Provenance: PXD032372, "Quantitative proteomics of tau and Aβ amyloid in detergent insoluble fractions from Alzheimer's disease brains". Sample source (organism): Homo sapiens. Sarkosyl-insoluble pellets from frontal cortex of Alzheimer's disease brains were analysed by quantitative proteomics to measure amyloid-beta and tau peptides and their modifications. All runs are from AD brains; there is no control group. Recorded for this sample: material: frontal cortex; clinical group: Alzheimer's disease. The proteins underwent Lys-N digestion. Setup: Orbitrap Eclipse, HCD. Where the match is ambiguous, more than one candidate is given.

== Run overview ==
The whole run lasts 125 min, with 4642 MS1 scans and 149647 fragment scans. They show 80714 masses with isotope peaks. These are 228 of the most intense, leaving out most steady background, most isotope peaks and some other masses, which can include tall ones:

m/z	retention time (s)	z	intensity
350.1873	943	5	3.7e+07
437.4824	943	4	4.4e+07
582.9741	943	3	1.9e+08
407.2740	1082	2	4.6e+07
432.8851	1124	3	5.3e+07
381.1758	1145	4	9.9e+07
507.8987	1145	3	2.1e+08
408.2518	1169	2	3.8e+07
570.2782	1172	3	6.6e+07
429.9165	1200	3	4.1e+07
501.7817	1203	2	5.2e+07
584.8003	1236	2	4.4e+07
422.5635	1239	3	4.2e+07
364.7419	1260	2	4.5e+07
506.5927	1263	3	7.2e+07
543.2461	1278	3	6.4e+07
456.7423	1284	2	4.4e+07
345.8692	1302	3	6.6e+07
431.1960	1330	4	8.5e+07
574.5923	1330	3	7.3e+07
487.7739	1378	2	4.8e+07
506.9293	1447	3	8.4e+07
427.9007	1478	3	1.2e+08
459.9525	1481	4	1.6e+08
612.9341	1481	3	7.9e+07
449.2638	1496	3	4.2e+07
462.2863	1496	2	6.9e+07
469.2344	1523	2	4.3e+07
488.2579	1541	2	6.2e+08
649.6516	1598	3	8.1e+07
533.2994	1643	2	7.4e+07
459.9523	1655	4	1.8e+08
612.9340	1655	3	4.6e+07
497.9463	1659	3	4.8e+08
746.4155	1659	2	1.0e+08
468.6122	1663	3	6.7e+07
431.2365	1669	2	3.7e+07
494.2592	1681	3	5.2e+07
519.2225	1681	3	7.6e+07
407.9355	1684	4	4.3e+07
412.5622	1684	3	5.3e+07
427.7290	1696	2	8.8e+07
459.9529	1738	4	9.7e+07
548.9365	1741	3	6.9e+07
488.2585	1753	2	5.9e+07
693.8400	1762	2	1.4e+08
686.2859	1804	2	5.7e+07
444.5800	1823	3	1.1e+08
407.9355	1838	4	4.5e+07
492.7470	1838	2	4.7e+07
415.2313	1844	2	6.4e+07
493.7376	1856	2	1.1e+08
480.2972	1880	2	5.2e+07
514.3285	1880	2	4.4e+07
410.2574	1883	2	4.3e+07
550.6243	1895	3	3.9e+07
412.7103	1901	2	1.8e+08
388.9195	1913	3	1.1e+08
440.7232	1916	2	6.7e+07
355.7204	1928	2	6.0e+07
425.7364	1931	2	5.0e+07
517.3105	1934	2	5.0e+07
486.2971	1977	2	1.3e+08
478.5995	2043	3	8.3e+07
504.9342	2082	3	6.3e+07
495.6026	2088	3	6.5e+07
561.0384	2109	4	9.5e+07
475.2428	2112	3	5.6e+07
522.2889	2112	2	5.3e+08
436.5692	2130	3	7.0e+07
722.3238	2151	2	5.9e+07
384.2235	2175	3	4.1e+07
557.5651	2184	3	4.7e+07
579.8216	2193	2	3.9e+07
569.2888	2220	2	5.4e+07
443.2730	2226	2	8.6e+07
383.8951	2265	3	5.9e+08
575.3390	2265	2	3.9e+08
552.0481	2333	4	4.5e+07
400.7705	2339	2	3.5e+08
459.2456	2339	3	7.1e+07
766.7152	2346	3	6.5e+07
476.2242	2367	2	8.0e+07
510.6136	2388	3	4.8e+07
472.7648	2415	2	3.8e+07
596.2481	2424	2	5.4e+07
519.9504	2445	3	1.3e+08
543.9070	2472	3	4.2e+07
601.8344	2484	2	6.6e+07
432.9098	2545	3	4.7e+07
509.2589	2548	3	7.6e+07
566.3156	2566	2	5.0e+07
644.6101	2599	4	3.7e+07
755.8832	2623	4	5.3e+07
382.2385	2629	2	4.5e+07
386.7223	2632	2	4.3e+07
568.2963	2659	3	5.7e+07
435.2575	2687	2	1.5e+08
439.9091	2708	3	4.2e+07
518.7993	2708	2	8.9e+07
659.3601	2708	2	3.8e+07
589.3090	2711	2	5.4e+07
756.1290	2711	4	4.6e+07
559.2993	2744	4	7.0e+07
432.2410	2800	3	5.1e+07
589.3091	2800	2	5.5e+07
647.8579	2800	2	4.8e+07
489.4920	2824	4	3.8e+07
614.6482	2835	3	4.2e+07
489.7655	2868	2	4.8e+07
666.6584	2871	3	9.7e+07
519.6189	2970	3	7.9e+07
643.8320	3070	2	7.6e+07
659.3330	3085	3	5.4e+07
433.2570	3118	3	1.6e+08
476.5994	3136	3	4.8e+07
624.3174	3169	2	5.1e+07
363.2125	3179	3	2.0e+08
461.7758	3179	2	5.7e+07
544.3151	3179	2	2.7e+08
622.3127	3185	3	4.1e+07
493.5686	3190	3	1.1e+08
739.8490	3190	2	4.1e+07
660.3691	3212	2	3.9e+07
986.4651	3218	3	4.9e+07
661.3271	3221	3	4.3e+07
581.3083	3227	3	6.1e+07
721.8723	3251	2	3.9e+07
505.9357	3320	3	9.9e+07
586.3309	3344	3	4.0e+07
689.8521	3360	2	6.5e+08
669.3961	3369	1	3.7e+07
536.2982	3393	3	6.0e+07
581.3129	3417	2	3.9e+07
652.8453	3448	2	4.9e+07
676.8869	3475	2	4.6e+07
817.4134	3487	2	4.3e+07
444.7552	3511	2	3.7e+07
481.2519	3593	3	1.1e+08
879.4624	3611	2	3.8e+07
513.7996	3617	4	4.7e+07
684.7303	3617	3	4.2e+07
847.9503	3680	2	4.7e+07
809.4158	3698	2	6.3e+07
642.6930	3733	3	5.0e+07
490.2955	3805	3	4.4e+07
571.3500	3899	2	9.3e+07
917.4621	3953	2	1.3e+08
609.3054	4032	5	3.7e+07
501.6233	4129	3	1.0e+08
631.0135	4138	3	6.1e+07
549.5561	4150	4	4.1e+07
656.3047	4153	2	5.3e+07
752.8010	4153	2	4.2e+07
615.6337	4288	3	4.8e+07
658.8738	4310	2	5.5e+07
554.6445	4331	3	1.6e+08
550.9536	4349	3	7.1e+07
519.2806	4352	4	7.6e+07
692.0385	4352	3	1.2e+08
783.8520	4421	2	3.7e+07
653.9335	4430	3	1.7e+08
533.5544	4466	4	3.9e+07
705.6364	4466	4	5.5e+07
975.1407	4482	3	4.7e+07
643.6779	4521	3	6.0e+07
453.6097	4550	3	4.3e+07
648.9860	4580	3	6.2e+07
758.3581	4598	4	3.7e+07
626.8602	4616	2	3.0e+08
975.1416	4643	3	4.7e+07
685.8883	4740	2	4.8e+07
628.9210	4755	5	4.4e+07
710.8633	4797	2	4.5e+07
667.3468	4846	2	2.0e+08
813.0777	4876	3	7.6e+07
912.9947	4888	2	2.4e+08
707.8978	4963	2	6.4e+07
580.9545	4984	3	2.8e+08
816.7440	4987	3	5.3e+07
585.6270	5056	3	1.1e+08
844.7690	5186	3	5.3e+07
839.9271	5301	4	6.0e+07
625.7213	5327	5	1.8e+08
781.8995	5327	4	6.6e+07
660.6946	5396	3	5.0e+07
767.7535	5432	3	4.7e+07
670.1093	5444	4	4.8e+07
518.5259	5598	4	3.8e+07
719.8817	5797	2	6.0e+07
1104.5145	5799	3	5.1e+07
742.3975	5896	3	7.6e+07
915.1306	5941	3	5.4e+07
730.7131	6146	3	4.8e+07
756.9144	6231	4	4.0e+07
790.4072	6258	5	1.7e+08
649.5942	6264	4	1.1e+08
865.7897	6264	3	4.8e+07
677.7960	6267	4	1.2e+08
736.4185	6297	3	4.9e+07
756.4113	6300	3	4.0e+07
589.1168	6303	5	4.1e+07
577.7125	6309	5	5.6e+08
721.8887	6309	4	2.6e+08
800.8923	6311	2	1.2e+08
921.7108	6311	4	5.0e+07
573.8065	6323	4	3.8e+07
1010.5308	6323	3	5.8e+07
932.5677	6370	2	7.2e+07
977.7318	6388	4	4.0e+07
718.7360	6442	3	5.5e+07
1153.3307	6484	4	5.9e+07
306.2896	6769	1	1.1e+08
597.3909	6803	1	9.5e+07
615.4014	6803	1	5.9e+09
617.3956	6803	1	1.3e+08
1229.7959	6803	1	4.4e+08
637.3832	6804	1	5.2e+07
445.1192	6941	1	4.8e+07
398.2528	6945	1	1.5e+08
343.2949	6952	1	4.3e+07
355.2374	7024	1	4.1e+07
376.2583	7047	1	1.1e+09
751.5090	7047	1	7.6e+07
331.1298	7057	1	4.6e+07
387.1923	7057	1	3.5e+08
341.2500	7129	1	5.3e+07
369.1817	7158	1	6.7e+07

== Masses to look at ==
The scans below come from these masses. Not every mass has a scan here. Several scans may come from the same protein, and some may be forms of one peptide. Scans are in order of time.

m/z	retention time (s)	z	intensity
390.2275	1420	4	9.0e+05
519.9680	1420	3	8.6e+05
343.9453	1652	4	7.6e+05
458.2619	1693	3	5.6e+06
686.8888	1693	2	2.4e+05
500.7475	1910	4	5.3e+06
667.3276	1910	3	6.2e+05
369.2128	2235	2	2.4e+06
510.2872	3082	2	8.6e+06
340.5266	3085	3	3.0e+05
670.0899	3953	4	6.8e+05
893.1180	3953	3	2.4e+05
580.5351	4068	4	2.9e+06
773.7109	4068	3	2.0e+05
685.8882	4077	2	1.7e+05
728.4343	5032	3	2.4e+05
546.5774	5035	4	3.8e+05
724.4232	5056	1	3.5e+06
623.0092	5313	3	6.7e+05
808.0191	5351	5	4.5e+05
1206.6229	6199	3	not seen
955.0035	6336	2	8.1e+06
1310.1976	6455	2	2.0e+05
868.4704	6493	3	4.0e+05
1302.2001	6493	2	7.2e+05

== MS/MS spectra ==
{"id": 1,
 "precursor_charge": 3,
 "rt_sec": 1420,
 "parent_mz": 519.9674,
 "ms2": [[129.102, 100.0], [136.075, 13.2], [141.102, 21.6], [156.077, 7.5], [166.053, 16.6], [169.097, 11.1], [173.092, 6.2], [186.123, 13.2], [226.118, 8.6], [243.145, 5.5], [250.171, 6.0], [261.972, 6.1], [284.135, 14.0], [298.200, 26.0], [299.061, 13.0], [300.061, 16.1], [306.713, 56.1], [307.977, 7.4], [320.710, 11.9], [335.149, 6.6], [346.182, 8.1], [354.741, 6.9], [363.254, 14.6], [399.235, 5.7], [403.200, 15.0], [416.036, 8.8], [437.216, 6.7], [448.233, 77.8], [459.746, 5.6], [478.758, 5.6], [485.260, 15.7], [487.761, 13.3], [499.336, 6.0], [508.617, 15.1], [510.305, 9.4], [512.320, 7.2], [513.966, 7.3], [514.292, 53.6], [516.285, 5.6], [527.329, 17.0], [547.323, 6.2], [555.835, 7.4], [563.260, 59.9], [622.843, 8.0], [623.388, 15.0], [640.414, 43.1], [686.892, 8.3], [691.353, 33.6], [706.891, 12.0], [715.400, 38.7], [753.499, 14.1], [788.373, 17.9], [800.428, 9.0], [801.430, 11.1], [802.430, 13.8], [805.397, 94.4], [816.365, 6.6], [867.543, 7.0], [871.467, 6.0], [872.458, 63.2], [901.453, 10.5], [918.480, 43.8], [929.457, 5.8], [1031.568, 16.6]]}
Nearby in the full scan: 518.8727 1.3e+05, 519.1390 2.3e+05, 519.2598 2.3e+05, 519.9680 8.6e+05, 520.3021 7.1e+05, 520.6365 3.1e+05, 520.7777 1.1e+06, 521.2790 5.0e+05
Fragment assignments: 169.10 b2-NH3; 186.12 b2; 243.15 int(KN); 320.71 b6(2+); 335.15 y2; 346.18 y5(2+); 399.24 int(GKNV); 403.20 y6(2+); 448.23 y3; 459.75 y7(2+); 499.34 a5; 510.31 b5-NH3; 513.97 p-H2O(3+); 514.29 p-NH3(3+); 516.29 y8(2+); 527.33 b5; 547.32 b10-NH3(2+); 555.84 b10(2+); 563.26 y4; 622.84 y10(2+); 623.39 b6-NH3; 640.41 b6; 686.89 y11(2+); 691.35 y5; 706.89 y12-NH3(2+); 715.40 y12(2+); 753.50 b7; 788.37 y6-NH3; 805.40 y6; 867.54 b8; 901.45 y7-NH3; 918.48 y7; 1031.57 y8
Likeliest peptide: KGKNVLINKDIRC[Carbamidomethyl] [secure]

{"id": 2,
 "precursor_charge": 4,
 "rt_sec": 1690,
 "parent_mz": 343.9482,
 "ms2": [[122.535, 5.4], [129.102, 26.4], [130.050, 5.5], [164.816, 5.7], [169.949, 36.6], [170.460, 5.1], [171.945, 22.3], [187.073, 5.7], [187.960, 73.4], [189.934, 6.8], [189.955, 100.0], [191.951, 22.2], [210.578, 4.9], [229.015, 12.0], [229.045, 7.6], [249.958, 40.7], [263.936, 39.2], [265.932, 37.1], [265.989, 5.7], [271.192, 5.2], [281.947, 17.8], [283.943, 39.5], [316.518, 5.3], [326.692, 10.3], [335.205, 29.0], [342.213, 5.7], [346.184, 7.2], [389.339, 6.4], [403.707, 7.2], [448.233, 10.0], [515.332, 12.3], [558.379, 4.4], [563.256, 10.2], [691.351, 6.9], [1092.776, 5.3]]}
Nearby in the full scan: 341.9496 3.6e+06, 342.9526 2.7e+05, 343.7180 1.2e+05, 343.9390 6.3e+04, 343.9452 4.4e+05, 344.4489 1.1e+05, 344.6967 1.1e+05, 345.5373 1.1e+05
Compared with scan 1, this peptide measures about 185.12 Da lighter. Recurring here: that scan's y3, y4, y5 and y5(2+). Moved by the same mass: that scan's b5 to 342.21 (b3 here).
Fragment assignments: 342.21 b3; 346.18 y5(2+); 448.23 y3; 563.26 y4; 691.35 y5
Likeliest peptide: KNVLINKDIRC[Carbamidomethyl] [probable]

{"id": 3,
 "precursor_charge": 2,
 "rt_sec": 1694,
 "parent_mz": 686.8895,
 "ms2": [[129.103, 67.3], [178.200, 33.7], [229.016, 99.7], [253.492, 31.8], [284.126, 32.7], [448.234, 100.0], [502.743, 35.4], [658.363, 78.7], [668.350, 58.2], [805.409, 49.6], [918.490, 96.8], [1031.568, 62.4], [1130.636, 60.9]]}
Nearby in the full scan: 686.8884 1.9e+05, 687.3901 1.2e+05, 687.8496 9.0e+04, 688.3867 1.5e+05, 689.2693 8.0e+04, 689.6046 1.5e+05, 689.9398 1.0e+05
Compared with scan 1, the neutral mass is about 185.12 Da lighter. Shared peaks include that scan's y3, y7 and y8.
Fragment assignments: 448.23 y3; 918.49 y7; 1031.57 y8; 1130.64 y9
Likeliest peptide: KNVLINKDIRC[Carbamidomethyl] [secure]

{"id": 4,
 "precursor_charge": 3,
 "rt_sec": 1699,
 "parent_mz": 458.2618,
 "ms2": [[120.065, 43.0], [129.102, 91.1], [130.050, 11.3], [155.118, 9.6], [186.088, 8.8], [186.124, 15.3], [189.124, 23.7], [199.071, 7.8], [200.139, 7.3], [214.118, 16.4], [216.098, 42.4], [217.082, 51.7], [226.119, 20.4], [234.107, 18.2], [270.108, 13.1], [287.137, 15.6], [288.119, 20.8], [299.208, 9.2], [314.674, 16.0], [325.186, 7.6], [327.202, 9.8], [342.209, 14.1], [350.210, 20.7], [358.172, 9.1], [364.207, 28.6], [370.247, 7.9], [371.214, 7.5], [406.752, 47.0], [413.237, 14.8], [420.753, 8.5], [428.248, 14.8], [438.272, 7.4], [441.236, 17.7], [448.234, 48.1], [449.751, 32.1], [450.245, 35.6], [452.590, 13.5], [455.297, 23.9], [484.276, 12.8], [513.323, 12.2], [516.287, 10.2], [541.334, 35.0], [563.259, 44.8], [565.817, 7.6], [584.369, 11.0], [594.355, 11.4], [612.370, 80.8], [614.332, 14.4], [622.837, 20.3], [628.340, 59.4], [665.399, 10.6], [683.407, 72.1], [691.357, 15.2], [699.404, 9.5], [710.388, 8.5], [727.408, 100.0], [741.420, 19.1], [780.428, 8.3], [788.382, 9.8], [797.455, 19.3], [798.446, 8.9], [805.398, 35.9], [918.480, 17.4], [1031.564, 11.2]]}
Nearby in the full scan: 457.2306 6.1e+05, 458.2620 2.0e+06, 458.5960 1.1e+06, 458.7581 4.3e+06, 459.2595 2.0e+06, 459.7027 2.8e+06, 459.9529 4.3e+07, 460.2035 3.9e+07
Same neutral mass as scan 2, in a different charge state and at about the same time. Recurring here: scan 2's b3, y3, y4 and y5.
Fragment assignments: 226.12 b2-NH3; 325.19 b3-NH3; 327.20 int(NVL); 342.21 b3; 358.17 int(NKD); 438.27 b4-NH3; 448.23 y3; 452.59 p-NH3(3+); 455.30 b4; 516.29 y8(2+); 563.26 y4; 565.82 y9(2+); 614.33 y10-NH3(2+); 622.84 y10(2+); 665.40 b6-NH3; 691.36 y5; 788.38 y6-NH3; 805.40 y6; 918.48 y7; 1031.56 y8
Likeliest peptide: KNVLINKDIRC[Carbamidomethyl] [secure]
Probable second peptide in the scan: KAVELAANT/2 at m/z 458.76, with 120.07 y1; 200.14 b2; 234.11 y2; 299.21 b3; 428.25 b4; 541.33 b5; 612.37 b6; 683.41 b7; 797.46 b8

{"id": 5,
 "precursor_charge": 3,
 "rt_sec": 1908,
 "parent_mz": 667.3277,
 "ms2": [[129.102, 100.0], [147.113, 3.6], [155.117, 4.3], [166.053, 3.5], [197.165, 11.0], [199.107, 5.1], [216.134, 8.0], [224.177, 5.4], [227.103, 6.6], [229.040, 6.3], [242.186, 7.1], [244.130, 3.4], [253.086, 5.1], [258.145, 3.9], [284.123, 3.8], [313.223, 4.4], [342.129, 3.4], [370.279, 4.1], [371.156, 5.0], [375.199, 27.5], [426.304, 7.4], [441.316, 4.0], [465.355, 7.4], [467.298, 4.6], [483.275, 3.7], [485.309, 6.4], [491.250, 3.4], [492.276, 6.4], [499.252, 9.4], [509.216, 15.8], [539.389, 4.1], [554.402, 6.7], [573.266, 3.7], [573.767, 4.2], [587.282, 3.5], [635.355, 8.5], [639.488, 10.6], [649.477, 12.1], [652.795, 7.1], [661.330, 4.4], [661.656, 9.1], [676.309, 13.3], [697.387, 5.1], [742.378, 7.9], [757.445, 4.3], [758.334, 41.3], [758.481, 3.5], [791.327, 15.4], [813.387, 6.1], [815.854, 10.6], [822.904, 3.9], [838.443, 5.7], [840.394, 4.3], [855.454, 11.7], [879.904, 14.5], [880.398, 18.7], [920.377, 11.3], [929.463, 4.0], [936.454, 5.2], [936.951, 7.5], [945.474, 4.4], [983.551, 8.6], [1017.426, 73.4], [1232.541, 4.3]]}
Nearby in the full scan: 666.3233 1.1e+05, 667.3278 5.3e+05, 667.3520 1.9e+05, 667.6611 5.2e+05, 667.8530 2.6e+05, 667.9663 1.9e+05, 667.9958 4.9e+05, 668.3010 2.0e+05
Fragment assignments: 199.11 int(PE-CO); 216.13 int(SK); 224.18 b2-H2O; 227.10 int(PE); 242.19 b2; 244.13 int(KD); 284.12 int(PDA); 342.13 int(PED); 370.28 b3; 371.16 int(PDAS); 375.20 y3; 467.30 b4-H2O; 483.28 b9-H2O(2+); 485.31 b4; 492.28 b9(2+); 499.25 int(PDASK); 509.22 y8(2+); 573.27 y9(2+); 573.77 y9(2+) iso1; 661.33 p-H2O(3+); 661.66 p-NH3(3+); 676.31 y5; 697.39 b6; 758.33 y13(2+); 791.33 y6; 813.39 b14(2+); 815.85 y14(2+); 838.44 b8-NH3; 855.45 b8; 879.90 y15(2+); 880.40 y15(2+) iso1; 920.38 y7; 936.45 y16(2+); 936.95 y16(2+) iso1; 983.55 b9; 1017.43 y8; 1232.54 y10
Likeliest peptide: KIKDPDASKPEDWDERA [secure]

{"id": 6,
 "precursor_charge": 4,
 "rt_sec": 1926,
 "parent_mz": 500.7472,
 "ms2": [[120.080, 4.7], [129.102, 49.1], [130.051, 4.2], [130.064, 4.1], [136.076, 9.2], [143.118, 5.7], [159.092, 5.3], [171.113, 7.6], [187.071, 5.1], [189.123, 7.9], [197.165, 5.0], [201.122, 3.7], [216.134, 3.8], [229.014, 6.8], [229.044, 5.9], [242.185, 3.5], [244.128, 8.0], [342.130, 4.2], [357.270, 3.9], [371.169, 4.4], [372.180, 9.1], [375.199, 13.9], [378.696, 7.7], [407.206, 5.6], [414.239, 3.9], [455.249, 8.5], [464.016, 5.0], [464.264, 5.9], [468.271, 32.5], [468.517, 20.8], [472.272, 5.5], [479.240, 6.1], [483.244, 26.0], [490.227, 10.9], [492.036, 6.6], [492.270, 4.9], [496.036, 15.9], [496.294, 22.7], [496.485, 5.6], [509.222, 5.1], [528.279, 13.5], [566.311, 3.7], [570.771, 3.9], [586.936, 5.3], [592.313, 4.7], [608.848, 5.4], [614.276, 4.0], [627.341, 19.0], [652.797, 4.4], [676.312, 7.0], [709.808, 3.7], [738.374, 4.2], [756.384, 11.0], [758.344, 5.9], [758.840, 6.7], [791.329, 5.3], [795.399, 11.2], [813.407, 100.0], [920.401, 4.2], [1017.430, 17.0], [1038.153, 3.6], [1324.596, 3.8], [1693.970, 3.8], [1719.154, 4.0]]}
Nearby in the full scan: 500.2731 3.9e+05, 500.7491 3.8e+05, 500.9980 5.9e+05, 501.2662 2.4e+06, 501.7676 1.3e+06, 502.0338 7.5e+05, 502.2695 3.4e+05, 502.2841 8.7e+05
The same neutral mass as scan 5, in a different charge state and at about the same time. Recurring here: that scan's b2, y3, y5, y6, y8, y8(2+) and y13(2+).
Fragment assignments: 159.09 Imm-W; 242.19 b2; 342.13 int(PED); 375.20 y3; 490.23 y4; 496.49 p-NH3(4+); 509.22 y8(2+); 586.94 y15(3+); 676.31 y5; 709.81 y12(2+); 758.34 y13(2+); 758.84 y13(2+) iso1; 791.33 y6; 813.41 b14(2+); 1017.43 y8
Likeliest peptide: KIKDPDASKPEDWDERA [secure]

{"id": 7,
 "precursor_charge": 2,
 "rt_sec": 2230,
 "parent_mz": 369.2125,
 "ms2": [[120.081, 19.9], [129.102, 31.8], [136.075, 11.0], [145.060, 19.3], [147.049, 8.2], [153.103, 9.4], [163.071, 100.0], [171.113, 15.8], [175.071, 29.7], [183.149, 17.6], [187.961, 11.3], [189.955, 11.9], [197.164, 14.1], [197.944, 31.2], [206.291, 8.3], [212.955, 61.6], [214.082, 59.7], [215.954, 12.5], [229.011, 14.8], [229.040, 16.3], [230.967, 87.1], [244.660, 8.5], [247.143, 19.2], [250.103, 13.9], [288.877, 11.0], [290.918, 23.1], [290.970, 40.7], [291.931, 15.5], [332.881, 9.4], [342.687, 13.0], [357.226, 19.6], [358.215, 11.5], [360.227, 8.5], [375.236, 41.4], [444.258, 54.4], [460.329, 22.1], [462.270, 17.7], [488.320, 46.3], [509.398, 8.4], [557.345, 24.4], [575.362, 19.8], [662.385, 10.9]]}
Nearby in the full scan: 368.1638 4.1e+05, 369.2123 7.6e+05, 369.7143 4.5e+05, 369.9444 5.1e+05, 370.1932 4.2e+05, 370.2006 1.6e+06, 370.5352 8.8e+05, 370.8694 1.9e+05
Fragment assignments: 120.08 Imm-F; 145.06 y2-H2O; 163.07 y2; 250.10 y3; 357.23 b3-H2O; 358.22 b3-NH3; 360.23 int(FVL); 375.24 b3; 460.33 a4; 488.32 b4; 557.35 b5-H2O; 575.36 b5; 662.39 b6
Likeliest peptide: KFVLSSG [favoured]

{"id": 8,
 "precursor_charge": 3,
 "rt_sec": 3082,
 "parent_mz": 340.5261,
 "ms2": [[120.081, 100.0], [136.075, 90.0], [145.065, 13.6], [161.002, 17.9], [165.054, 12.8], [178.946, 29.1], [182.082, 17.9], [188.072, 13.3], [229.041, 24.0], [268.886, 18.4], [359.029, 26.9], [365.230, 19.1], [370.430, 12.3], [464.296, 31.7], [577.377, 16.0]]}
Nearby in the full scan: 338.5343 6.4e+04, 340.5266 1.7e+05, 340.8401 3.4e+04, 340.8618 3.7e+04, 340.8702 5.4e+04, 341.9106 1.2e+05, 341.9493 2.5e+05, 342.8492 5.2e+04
Fragment assignments: 120.08 Imm-F; 136.08 Imm-Y; 182.08 y1; 365.23 b3; 464.30 b4; 577.38 b5
Likeliest peptide: KVHVIFNY [secure]

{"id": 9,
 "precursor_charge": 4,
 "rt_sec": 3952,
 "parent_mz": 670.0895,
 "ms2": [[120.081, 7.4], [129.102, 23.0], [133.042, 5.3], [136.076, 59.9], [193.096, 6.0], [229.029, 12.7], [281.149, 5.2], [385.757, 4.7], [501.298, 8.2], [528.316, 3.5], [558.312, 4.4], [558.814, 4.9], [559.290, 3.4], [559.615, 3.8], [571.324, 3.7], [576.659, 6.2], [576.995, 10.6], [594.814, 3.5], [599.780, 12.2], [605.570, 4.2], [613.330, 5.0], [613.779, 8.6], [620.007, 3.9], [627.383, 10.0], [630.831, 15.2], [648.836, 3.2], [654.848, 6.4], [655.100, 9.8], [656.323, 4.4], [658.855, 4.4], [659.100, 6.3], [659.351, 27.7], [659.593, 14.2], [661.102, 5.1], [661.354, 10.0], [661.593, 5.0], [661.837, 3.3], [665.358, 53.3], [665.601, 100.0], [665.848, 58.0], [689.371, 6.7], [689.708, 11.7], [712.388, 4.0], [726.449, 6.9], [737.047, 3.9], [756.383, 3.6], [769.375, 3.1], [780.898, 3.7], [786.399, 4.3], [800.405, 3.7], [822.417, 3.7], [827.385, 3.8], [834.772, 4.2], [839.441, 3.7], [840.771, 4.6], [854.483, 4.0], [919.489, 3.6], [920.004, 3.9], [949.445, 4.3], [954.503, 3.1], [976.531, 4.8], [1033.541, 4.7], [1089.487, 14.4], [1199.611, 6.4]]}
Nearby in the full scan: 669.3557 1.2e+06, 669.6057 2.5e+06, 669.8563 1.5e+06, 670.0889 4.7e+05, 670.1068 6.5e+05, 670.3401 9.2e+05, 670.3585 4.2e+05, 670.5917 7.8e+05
Fragment assignments: 120.08 Imm-F; 133.04 Imm-C(cam); 136.08 Imm-Y; 281.15 y2; 501.30 b9(2+); 528.32 b5; 613.33 b16(3+); 627.38 b6; 665.60 p-H2O(4+); 665.85 p-H2O(4+) iso1; 689.37 b18(3+); 689.71 b18(3+) iso1; 726.45 b7; 919.49 b16(2+); 1033.54 b18(2+)
Likeliest peptide: KGQTLVVQFTVKHEQNIDC[Carbamidomethyl]GGGYV [probable]

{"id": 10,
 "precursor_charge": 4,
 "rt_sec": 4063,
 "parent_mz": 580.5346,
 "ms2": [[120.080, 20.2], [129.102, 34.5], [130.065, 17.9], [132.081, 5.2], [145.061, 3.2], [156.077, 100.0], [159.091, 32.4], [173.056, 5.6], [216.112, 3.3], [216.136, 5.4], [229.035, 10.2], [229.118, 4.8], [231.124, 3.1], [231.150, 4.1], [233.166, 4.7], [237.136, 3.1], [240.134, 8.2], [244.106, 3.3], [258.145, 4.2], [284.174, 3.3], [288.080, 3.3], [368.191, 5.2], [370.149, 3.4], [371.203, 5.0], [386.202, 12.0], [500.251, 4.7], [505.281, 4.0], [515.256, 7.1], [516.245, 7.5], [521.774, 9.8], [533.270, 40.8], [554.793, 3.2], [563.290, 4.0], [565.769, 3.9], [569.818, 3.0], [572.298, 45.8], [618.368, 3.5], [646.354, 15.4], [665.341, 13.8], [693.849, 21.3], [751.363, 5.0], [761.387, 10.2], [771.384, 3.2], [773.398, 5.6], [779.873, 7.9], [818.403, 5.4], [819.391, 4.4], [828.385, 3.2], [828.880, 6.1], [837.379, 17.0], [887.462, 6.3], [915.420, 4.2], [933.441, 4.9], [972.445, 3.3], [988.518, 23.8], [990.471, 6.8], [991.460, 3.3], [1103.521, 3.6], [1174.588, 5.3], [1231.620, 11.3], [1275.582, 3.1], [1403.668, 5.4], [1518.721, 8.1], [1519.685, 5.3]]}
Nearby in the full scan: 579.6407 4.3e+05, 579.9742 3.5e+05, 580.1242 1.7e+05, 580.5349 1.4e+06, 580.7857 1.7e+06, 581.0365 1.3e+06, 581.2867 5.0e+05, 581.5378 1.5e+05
Fragment assignments: 120.08 Imm-F; 145.06 int(DG-CO); 156.08 y1; 159.09 Imm-W; 173.06 int(DG); 216.11 int(GW-CO); 216.14 int(SK); 229.12 int(LD); 240.13 b2-H2O; 244.11 int(GW); 258.15 b2; 284.17 y2; 288.08 int(DGD); 368.19 b3-H2O; 371.20 y3; 386.20 b3; 500.25 y4; 515.26 b4-H2O; 516.25 b4-NH3; 521.77 y8(2+); 533.27 b4; 563.29 y9-H2O(2+); 572.30 y9(2+); 646.35 b5; 665.34 y10(2+); 693.85 y11(2+); 751.36 y12(2+); 761.39 b6; 779.87 y13(2+); 818.40 b7; 828.39 y14-H2O(2+); 828.88 y14-NH3(2+); 837.38 y14(2+); 915.42 b8-H2O; 933.44 b8; 972.45 b9-H2O
Likeliest peptide: KEQFLDGDGWTSRWIESKH [secure]

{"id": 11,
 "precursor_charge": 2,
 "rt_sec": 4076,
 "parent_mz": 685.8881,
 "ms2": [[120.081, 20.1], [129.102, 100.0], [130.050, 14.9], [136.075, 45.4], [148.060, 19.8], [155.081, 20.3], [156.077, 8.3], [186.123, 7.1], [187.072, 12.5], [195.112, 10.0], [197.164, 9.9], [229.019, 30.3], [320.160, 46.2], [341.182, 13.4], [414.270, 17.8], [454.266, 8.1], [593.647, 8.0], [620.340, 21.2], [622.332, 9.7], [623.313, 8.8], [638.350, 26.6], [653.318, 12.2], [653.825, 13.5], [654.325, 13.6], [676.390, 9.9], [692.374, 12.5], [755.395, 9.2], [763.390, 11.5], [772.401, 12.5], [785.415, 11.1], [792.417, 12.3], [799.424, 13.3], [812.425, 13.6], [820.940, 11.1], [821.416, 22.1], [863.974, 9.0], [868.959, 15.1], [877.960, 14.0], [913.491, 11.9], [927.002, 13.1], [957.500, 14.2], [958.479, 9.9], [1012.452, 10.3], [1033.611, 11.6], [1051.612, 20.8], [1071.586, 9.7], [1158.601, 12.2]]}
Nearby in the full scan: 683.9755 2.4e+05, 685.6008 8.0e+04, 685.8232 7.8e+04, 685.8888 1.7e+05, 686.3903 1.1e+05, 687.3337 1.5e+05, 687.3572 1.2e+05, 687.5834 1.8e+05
Fragment assignments: 120.08 Imm-F; 320.16 y3; 414.27 b4; 755.40 y7-H2O; 792.42 b8-H2O; 957.50 y9; 1033.61 b10-H2O; 1051.61 b10
Likeliest peptide: KATLPSPDKLPGF [uncertain]

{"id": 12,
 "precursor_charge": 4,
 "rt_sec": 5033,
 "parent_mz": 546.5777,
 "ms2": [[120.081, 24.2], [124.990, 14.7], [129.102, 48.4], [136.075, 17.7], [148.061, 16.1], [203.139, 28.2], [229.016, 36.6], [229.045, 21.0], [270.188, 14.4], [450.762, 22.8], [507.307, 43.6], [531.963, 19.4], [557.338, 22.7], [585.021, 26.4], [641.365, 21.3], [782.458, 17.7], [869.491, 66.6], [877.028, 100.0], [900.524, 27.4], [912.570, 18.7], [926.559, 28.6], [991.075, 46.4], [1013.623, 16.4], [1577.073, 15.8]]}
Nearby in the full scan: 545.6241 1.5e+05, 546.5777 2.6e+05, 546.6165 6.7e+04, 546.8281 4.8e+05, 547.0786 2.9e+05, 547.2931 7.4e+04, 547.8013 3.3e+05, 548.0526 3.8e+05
Fragment assignments: 203.14 y2; 450.76 b8(2+); 507.31 b9(2+); 585.02 b17(3+); 877.03 b17(2+); 900.52 b8; 926.56 b18(2+); 991.08 b19(2+); 1013.62 b9
Likeliest peptide: KRLQTSSVLVSGLRGLGVEIA [probable]

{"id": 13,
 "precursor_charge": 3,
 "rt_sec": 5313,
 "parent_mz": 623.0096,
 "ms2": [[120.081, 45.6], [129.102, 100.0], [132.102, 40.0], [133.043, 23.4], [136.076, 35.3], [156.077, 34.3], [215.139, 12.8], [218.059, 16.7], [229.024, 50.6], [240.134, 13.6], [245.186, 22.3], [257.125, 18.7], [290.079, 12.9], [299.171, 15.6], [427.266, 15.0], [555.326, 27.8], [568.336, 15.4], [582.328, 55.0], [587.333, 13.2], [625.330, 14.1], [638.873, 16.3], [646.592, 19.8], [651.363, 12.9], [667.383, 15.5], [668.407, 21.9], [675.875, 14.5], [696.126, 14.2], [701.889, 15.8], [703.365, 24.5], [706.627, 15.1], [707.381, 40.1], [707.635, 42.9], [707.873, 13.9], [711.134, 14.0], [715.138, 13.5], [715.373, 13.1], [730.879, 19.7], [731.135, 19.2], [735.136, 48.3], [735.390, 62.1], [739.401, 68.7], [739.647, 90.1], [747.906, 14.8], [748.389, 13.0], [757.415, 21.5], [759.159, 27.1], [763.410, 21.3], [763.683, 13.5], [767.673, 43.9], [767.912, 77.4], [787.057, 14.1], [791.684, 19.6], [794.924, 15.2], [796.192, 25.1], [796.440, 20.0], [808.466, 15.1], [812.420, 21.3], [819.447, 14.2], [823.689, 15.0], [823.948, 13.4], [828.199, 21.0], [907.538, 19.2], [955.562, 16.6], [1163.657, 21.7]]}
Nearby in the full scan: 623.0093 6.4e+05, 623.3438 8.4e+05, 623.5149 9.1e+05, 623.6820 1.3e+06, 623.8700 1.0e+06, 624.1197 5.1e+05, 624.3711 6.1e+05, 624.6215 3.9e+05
Fragment assignments: 120.08 b2-H2O(2+); 132.10 y1; 133.04 Imm-C(cam); 136.08 Imm-Y; 240.13 b2-NH3; 245.19 y2; 582.33 b11(2+); 638.87 b12(2+); 667.38 b13(2+); 808.47 b6; 907.54 b7; 1163.66 b11
Likeliest peptide: KQKYFLVGAGAIGC[Carbamidomethyl]ELL [probable]

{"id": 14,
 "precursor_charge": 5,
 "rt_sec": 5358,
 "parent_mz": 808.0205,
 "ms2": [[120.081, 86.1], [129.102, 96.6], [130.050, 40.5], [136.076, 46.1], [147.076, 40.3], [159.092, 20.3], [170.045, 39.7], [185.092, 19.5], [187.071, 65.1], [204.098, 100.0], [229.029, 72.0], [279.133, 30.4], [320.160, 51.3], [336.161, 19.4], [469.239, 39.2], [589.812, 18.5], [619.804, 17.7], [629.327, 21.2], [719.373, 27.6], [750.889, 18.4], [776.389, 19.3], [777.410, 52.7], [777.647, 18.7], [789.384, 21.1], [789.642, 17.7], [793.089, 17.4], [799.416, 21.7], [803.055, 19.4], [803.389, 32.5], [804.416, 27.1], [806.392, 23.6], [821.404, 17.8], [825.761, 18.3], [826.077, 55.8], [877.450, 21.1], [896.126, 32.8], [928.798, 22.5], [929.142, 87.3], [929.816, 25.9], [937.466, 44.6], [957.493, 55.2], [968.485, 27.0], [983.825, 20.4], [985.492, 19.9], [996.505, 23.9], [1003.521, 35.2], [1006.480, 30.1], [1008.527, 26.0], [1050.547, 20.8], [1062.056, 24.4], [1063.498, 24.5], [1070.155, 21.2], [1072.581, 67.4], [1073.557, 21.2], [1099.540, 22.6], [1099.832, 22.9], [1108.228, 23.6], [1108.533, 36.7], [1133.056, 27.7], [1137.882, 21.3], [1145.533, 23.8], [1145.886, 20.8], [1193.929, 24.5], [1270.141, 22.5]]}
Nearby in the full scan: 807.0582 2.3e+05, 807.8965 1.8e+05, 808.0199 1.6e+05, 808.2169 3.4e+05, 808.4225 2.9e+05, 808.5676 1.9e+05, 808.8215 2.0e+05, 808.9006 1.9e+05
Fragment assignments: 120.08 Imm-F; 320.16 y3; 469.24 b8(2+); 589.81 b10(2+); 804.42 p-NH3(5+); 937.47 b8; 957.49 y9; 1050.55 b9
Likeliest peptide: KIHVSDQELQSANASVDDSRLEELKATLPSPDKLPGF isolated at M+1 [uncertain]

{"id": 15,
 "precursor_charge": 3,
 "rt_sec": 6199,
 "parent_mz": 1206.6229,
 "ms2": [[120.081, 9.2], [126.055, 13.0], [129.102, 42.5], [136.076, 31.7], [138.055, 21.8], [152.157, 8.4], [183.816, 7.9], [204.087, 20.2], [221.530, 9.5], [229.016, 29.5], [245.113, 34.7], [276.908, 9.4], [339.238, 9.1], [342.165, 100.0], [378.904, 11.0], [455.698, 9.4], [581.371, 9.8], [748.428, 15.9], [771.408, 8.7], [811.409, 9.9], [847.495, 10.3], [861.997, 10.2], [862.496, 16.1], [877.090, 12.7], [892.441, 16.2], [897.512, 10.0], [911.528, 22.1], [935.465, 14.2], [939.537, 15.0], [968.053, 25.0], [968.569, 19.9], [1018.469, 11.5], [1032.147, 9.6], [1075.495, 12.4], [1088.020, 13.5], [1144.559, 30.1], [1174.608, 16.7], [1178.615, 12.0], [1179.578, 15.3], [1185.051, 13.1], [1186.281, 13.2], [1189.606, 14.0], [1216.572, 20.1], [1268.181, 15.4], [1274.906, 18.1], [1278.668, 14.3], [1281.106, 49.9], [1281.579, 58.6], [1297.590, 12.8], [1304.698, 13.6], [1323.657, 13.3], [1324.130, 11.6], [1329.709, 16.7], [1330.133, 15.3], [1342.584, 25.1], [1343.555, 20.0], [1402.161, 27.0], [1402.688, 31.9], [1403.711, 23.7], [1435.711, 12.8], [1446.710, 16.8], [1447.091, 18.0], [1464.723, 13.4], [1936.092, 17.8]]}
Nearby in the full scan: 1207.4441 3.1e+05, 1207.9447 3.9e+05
Fragment assignments: 120.08 Imm-F; 136.08 Imm-Y; 245.11 y2; 339.24 b3; 342.17 y3; 581.37 b5; 748.43 b15(2+); 862.00 b17(2+); 862.50 b17(2+) iso1; 911.53 b18(2+); 939.54 b9; 968.05 b19(2+)
Likeliest peptide: KPLLESGTLGTKGNVQVVIPFLTESYSSSQDPPE [probable]

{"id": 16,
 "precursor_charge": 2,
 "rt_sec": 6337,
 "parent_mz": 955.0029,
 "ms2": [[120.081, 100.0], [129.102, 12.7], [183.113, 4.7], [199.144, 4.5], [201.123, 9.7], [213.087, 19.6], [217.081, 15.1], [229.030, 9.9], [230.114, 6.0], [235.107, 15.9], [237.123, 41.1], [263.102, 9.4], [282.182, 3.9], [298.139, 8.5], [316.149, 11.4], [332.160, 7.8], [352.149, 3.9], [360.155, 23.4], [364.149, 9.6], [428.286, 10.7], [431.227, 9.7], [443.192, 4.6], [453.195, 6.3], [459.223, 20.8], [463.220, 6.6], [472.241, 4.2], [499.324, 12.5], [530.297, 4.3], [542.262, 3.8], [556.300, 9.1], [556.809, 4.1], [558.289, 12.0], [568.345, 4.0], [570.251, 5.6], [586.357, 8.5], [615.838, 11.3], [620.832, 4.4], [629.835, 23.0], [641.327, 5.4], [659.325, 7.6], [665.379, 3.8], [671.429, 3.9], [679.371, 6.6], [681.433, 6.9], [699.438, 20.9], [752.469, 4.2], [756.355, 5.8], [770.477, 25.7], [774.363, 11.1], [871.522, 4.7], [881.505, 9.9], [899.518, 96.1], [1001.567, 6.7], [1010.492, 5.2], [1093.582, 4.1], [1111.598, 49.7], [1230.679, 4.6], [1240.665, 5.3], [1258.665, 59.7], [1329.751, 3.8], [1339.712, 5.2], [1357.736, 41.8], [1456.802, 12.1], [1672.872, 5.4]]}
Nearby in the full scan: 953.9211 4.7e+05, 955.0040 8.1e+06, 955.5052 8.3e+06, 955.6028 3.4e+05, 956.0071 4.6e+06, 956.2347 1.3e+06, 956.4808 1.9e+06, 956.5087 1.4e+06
Fragment assignments: 120.08 Imm-F; 183.11 int(SL-H2O); 199.14 int(VV); 201.12 int(SL); 213.09 int(PD); 217.08 int(TD); 235.11 int(DF-CO); 237.12 y2; 263.10 int(DF); 298.14 int(AEP); 316.15 int(VTD); 352.15 y3; 360.16 int(PDF); 364.15 int(TDF); 428.29 b4; 453.20 y4; 459.22 int(PDFV); 463.22 int(VTDF); 499.32 b5; 556.30 b11(2+); 558.29 int(PDFVV); 568.35 b6-H2O; 586.36 b6; 620.83 b12-H2O(2+); 629.84 b12(2+); 679.37 b13(2+); 681.43 b7-H2O; 699.44 b7; 752.47 b8-H2O; 770.48 b8; 871.52 a9; 881.51 b9-H2O; 899.52 b9; 1010.49 y9; 1093.58 b11-H2O; 1111.60 b11; 1230.68 a12; 1240.67 b12-H2O; 1258.67 b12; 1339.71 b13-H2O; 1357.74 b13; 1456.80 b14; 1672.87 b16
Likeliest peptide: KSLVASLAEPDFVVTDFA [secure]

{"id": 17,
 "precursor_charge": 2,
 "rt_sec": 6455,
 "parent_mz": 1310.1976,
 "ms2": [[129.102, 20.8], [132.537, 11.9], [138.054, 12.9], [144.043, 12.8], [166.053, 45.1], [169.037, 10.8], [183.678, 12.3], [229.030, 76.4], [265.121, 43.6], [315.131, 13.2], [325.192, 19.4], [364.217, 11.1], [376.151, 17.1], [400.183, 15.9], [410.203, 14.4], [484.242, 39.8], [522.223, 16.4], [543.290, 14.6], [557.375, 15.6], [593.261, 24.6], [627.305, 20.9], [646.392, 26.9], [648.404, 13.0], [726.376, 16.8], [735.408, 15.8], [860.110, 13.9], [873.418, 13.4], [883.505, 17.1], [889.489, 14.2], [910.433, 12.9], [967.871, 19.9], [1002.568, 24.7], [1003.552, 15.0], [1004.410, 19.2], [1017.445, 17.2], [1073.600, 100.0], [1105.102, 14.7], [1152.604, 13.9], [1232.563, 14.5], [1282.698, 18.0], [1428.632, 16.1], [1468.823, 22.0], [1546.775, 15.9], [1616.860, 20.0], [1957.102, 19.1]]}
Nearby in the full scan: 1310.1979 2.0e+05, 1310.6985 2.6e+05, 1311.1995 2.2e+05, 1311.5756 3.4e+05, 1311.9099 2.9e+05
Fragment assignments: 166.05 y1; 265.12 y2; 315.13 int(AAGD); 376.15 y3-H2O; 400.18 int(AAQE); 522.22 y4; 543.29 int(PINAF); 593.26 y5; 646.39 b6; 873.42 y9-H2O; 1002.57 b10; 1073.60 b11; 1105.10 b23-NH3(2+); 1468.82 b15
Likeliest peptide: KLAYVAAGDLAPINAFIGGLAAQEVM[Oxidation] [probable]

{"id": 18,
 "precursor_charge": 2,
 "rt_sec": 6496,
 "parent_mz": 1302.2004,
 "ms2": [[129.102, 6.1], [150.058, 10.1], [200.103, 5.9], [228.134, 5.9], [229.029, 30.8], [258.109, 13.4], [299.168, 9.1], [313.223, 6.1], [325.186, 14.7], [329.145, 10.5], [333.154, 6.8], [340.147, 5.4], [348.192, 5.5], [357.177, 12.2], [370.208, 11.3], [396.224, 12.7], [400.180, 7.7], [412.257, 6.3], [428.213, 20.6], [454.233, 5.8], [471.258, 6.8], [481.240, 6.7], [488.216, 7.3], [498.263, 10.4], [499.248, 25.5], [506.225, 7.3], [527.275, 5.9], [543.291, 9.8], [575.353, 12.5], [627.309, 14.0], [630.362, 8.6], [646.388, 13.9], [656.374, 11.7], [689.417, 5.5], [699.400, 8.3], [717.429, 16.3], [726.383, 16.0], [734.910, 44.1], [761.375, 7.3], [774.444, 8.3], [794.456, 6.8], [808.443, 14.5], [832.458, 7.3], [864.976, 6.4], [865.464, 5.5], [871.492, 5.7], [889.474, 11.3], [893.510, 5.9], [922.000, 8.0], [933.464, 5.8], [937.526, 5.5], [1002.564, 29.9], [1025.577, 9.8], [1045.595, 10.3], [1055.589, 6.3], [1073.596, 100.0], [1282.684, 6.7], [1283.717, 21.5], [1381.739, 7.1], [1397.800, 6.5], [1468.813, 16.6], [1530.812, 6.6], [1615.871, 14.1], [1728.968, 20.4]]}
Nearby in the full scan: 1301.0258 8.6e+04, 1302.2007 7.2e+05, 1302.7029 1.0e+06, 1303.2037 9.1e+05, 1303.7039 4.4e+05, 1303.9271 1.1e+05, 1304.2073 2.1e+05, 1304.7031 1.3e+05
Against scan 17, the neutral mass is about 15.99 Da lighter. The peaks in common include that scan's b6, b10, b11 and b15. Moved by the same mass: scan 17's y1 to 150.06, y4 to 506.23.
Fragment assignments: 150.06 y1; 200.10 int(AQ); 228.13 int(IN); 258.11 int(QE); 299.17 int(INA); 313.22 b3; 325.19 int(PIN); 329.15 int(AQE); 333.15 int(NAF); 348.19 int(LAY); 357.18 int(QEV); 396.22 int(APIN); 400.18 int(AAQE); 428.21 int(AQEV); 488.22 y4-H2O; 506.23 y4; 543.29 int(PINAF); 575.35 b5; 646.39 b6; 656.37 int(PINAFI); 699.40 b14(2+); 717.43 b7; 734.91 b15(2+); 761.38 y7; 774.44 b8; 808.44 b16(2+); 864.98 b17(2+); 889.47 b9; 893.51 b18(2+); 922.00 b19(2+); 1002.56 b10; 1045.60 a11; 1055.59 b11-H2O; 1073.60 b11; 1283.72 b13; 1397.80 b14; 1468.81 b15; 1530.81 y15; 1615.87 b16; 1728.97 b17
Likeliest peptide: KLAYVAAGDLAPINAFIGGLAAQEVM [secure]

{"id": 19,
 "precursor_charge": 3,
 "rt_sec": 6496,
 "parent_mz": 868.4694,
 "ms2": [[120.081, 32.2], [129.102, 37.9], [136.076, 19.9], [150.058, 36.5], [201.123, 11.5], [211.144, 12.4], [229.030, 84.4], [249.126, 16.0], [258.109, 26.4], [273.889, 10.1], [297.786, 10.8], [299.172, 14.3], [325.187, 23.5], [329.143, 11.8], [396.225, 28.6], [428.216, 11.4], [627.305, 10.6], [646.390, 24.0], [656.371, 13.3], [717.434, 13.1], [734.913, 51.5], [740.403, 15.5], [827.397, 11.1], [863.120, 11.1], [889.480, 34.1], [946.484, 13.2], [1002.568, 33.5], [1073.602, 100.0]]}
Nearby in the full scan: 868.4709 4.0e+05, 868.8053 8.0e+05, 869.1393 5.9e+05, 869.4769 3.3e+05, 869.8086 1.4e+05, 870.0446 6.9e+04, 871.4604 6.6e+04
Same neutral mass as scan 18, at another charge and at about the same time. Shared peaks include that scan's b6, b7, b9, b10, b11, b15(2+) and y1.
Fragment assignments: 120.08 Imm-F; 136.08 Imm-Y; 150.06 y1; 211.14 int(PI); 249.13 y2; 258.11 int(QE); 299.17 int(INA); 325.19 int(PIN); 396.23 int(APIN); 428.22 int(AQEV); 646.39 b6; 717.43 b7; 734.91 b15(2+); 889.48 b9; 1002.57 b10; 1073.60 b11
Likeliest peptide: KLAYVAAGDLAPINAFIGGLAAQEVM [probable]

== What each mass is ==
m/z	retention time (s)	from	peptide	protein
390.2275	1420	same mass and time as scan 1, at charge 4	KGKNVLINKDIRC[Carbamidomethyl]	CALR
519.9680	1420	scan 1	KGKNVLINKDIRC[Carbamidomethyl]	CALR
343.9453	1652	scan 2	KNVLINKDIRC[Carbamidomethyl]	CALR
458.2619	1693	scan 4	KNVLINKDIRC[Carbamidomethyl]	CALR
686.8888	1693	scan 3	KNVLINKDIRC[Carbamidomethyl]	CALR
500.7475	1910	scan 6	KIKDPDASKPEDWDERA	CALR
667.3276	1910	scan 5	KIKDPDASKPEDWDERA	CALR
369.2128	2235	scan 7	KFVLSSG (uncertain)	CALR, if the peptide is right
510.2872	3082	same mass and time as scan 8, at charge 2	KVHVIFNY	CALR
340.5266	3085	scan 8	KVHVIFNY	CALR
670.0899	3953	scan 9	KGQTLVVQFTVKHEQNIDC[Carbamidomethyl]GGGYV	CALR
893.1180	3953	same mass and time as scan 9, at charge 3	KGQTLVVQFTVKHEQNIDC[Carbamidomethyl]GGGYV	CALR
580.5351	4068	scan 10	KEQFLDGDGWTSRWIESKH	CALR
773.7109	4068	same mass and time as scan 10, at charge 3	KEQFLDGDGWTSRWIESKH	CALR
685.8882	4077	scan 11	KATLPSPDKLPGF (uncertain)	UBA1, if the peptide is right
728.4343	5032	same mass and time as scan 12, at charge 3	KRLQTSSVLVSGLRGLGVEIA	UBA1
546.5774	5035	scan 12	KRLQTSSVLVSGLRGLGVEIA	UBA1
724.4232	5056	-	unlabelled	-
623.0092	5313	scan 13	KQKYFLVGAGAIGC[Carbamidomethyl]ELL	UBA1
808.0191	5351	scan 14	KIHVSDQELQSANASVDDSRLEELKATLPSPDKLPGF isolated at M+1 (uncertain)	UBA1, if the peptide is right
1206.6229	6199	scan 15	KPLLESGTLGTKGNVQVVIPFLTESYSSSQDPPE	UBA1
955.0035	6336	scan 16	KSLVASLAEPDFVVTDFA	UBA1
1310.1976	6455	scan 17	KLAYVAAGDLAPINAFIGGLAAQEVM[Oxidation]	UBA1
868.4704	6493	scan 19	KLAYVAAGDLAPINAFIGGLAAQEVM	UBA1
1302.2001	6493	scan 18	KLAYVAAGDLAPINAFIGGLAAQEVM	UBA1

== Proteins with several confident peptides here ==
- Scans 1, 2, 3, 4, 5, 6, 8, 9 and 10: 6 peptides of Calreticulin (CALR, P27797). These scans cover residues 24-42, 87-110, 143-163 and 207-223 of its 417 residues. Scan 7 may belong here too.
- Scans 12, 13, 15, 16, 17, 18 and 19: 5 peptides of Ubiquitin-like modifier-activating enzyme 1 (UBA1, P22314). These scans cover residues 68-88, 304-321, 385-410, 468-484 and 593-626 of its 1058 residues. Scans 11 and 14 may belong here too.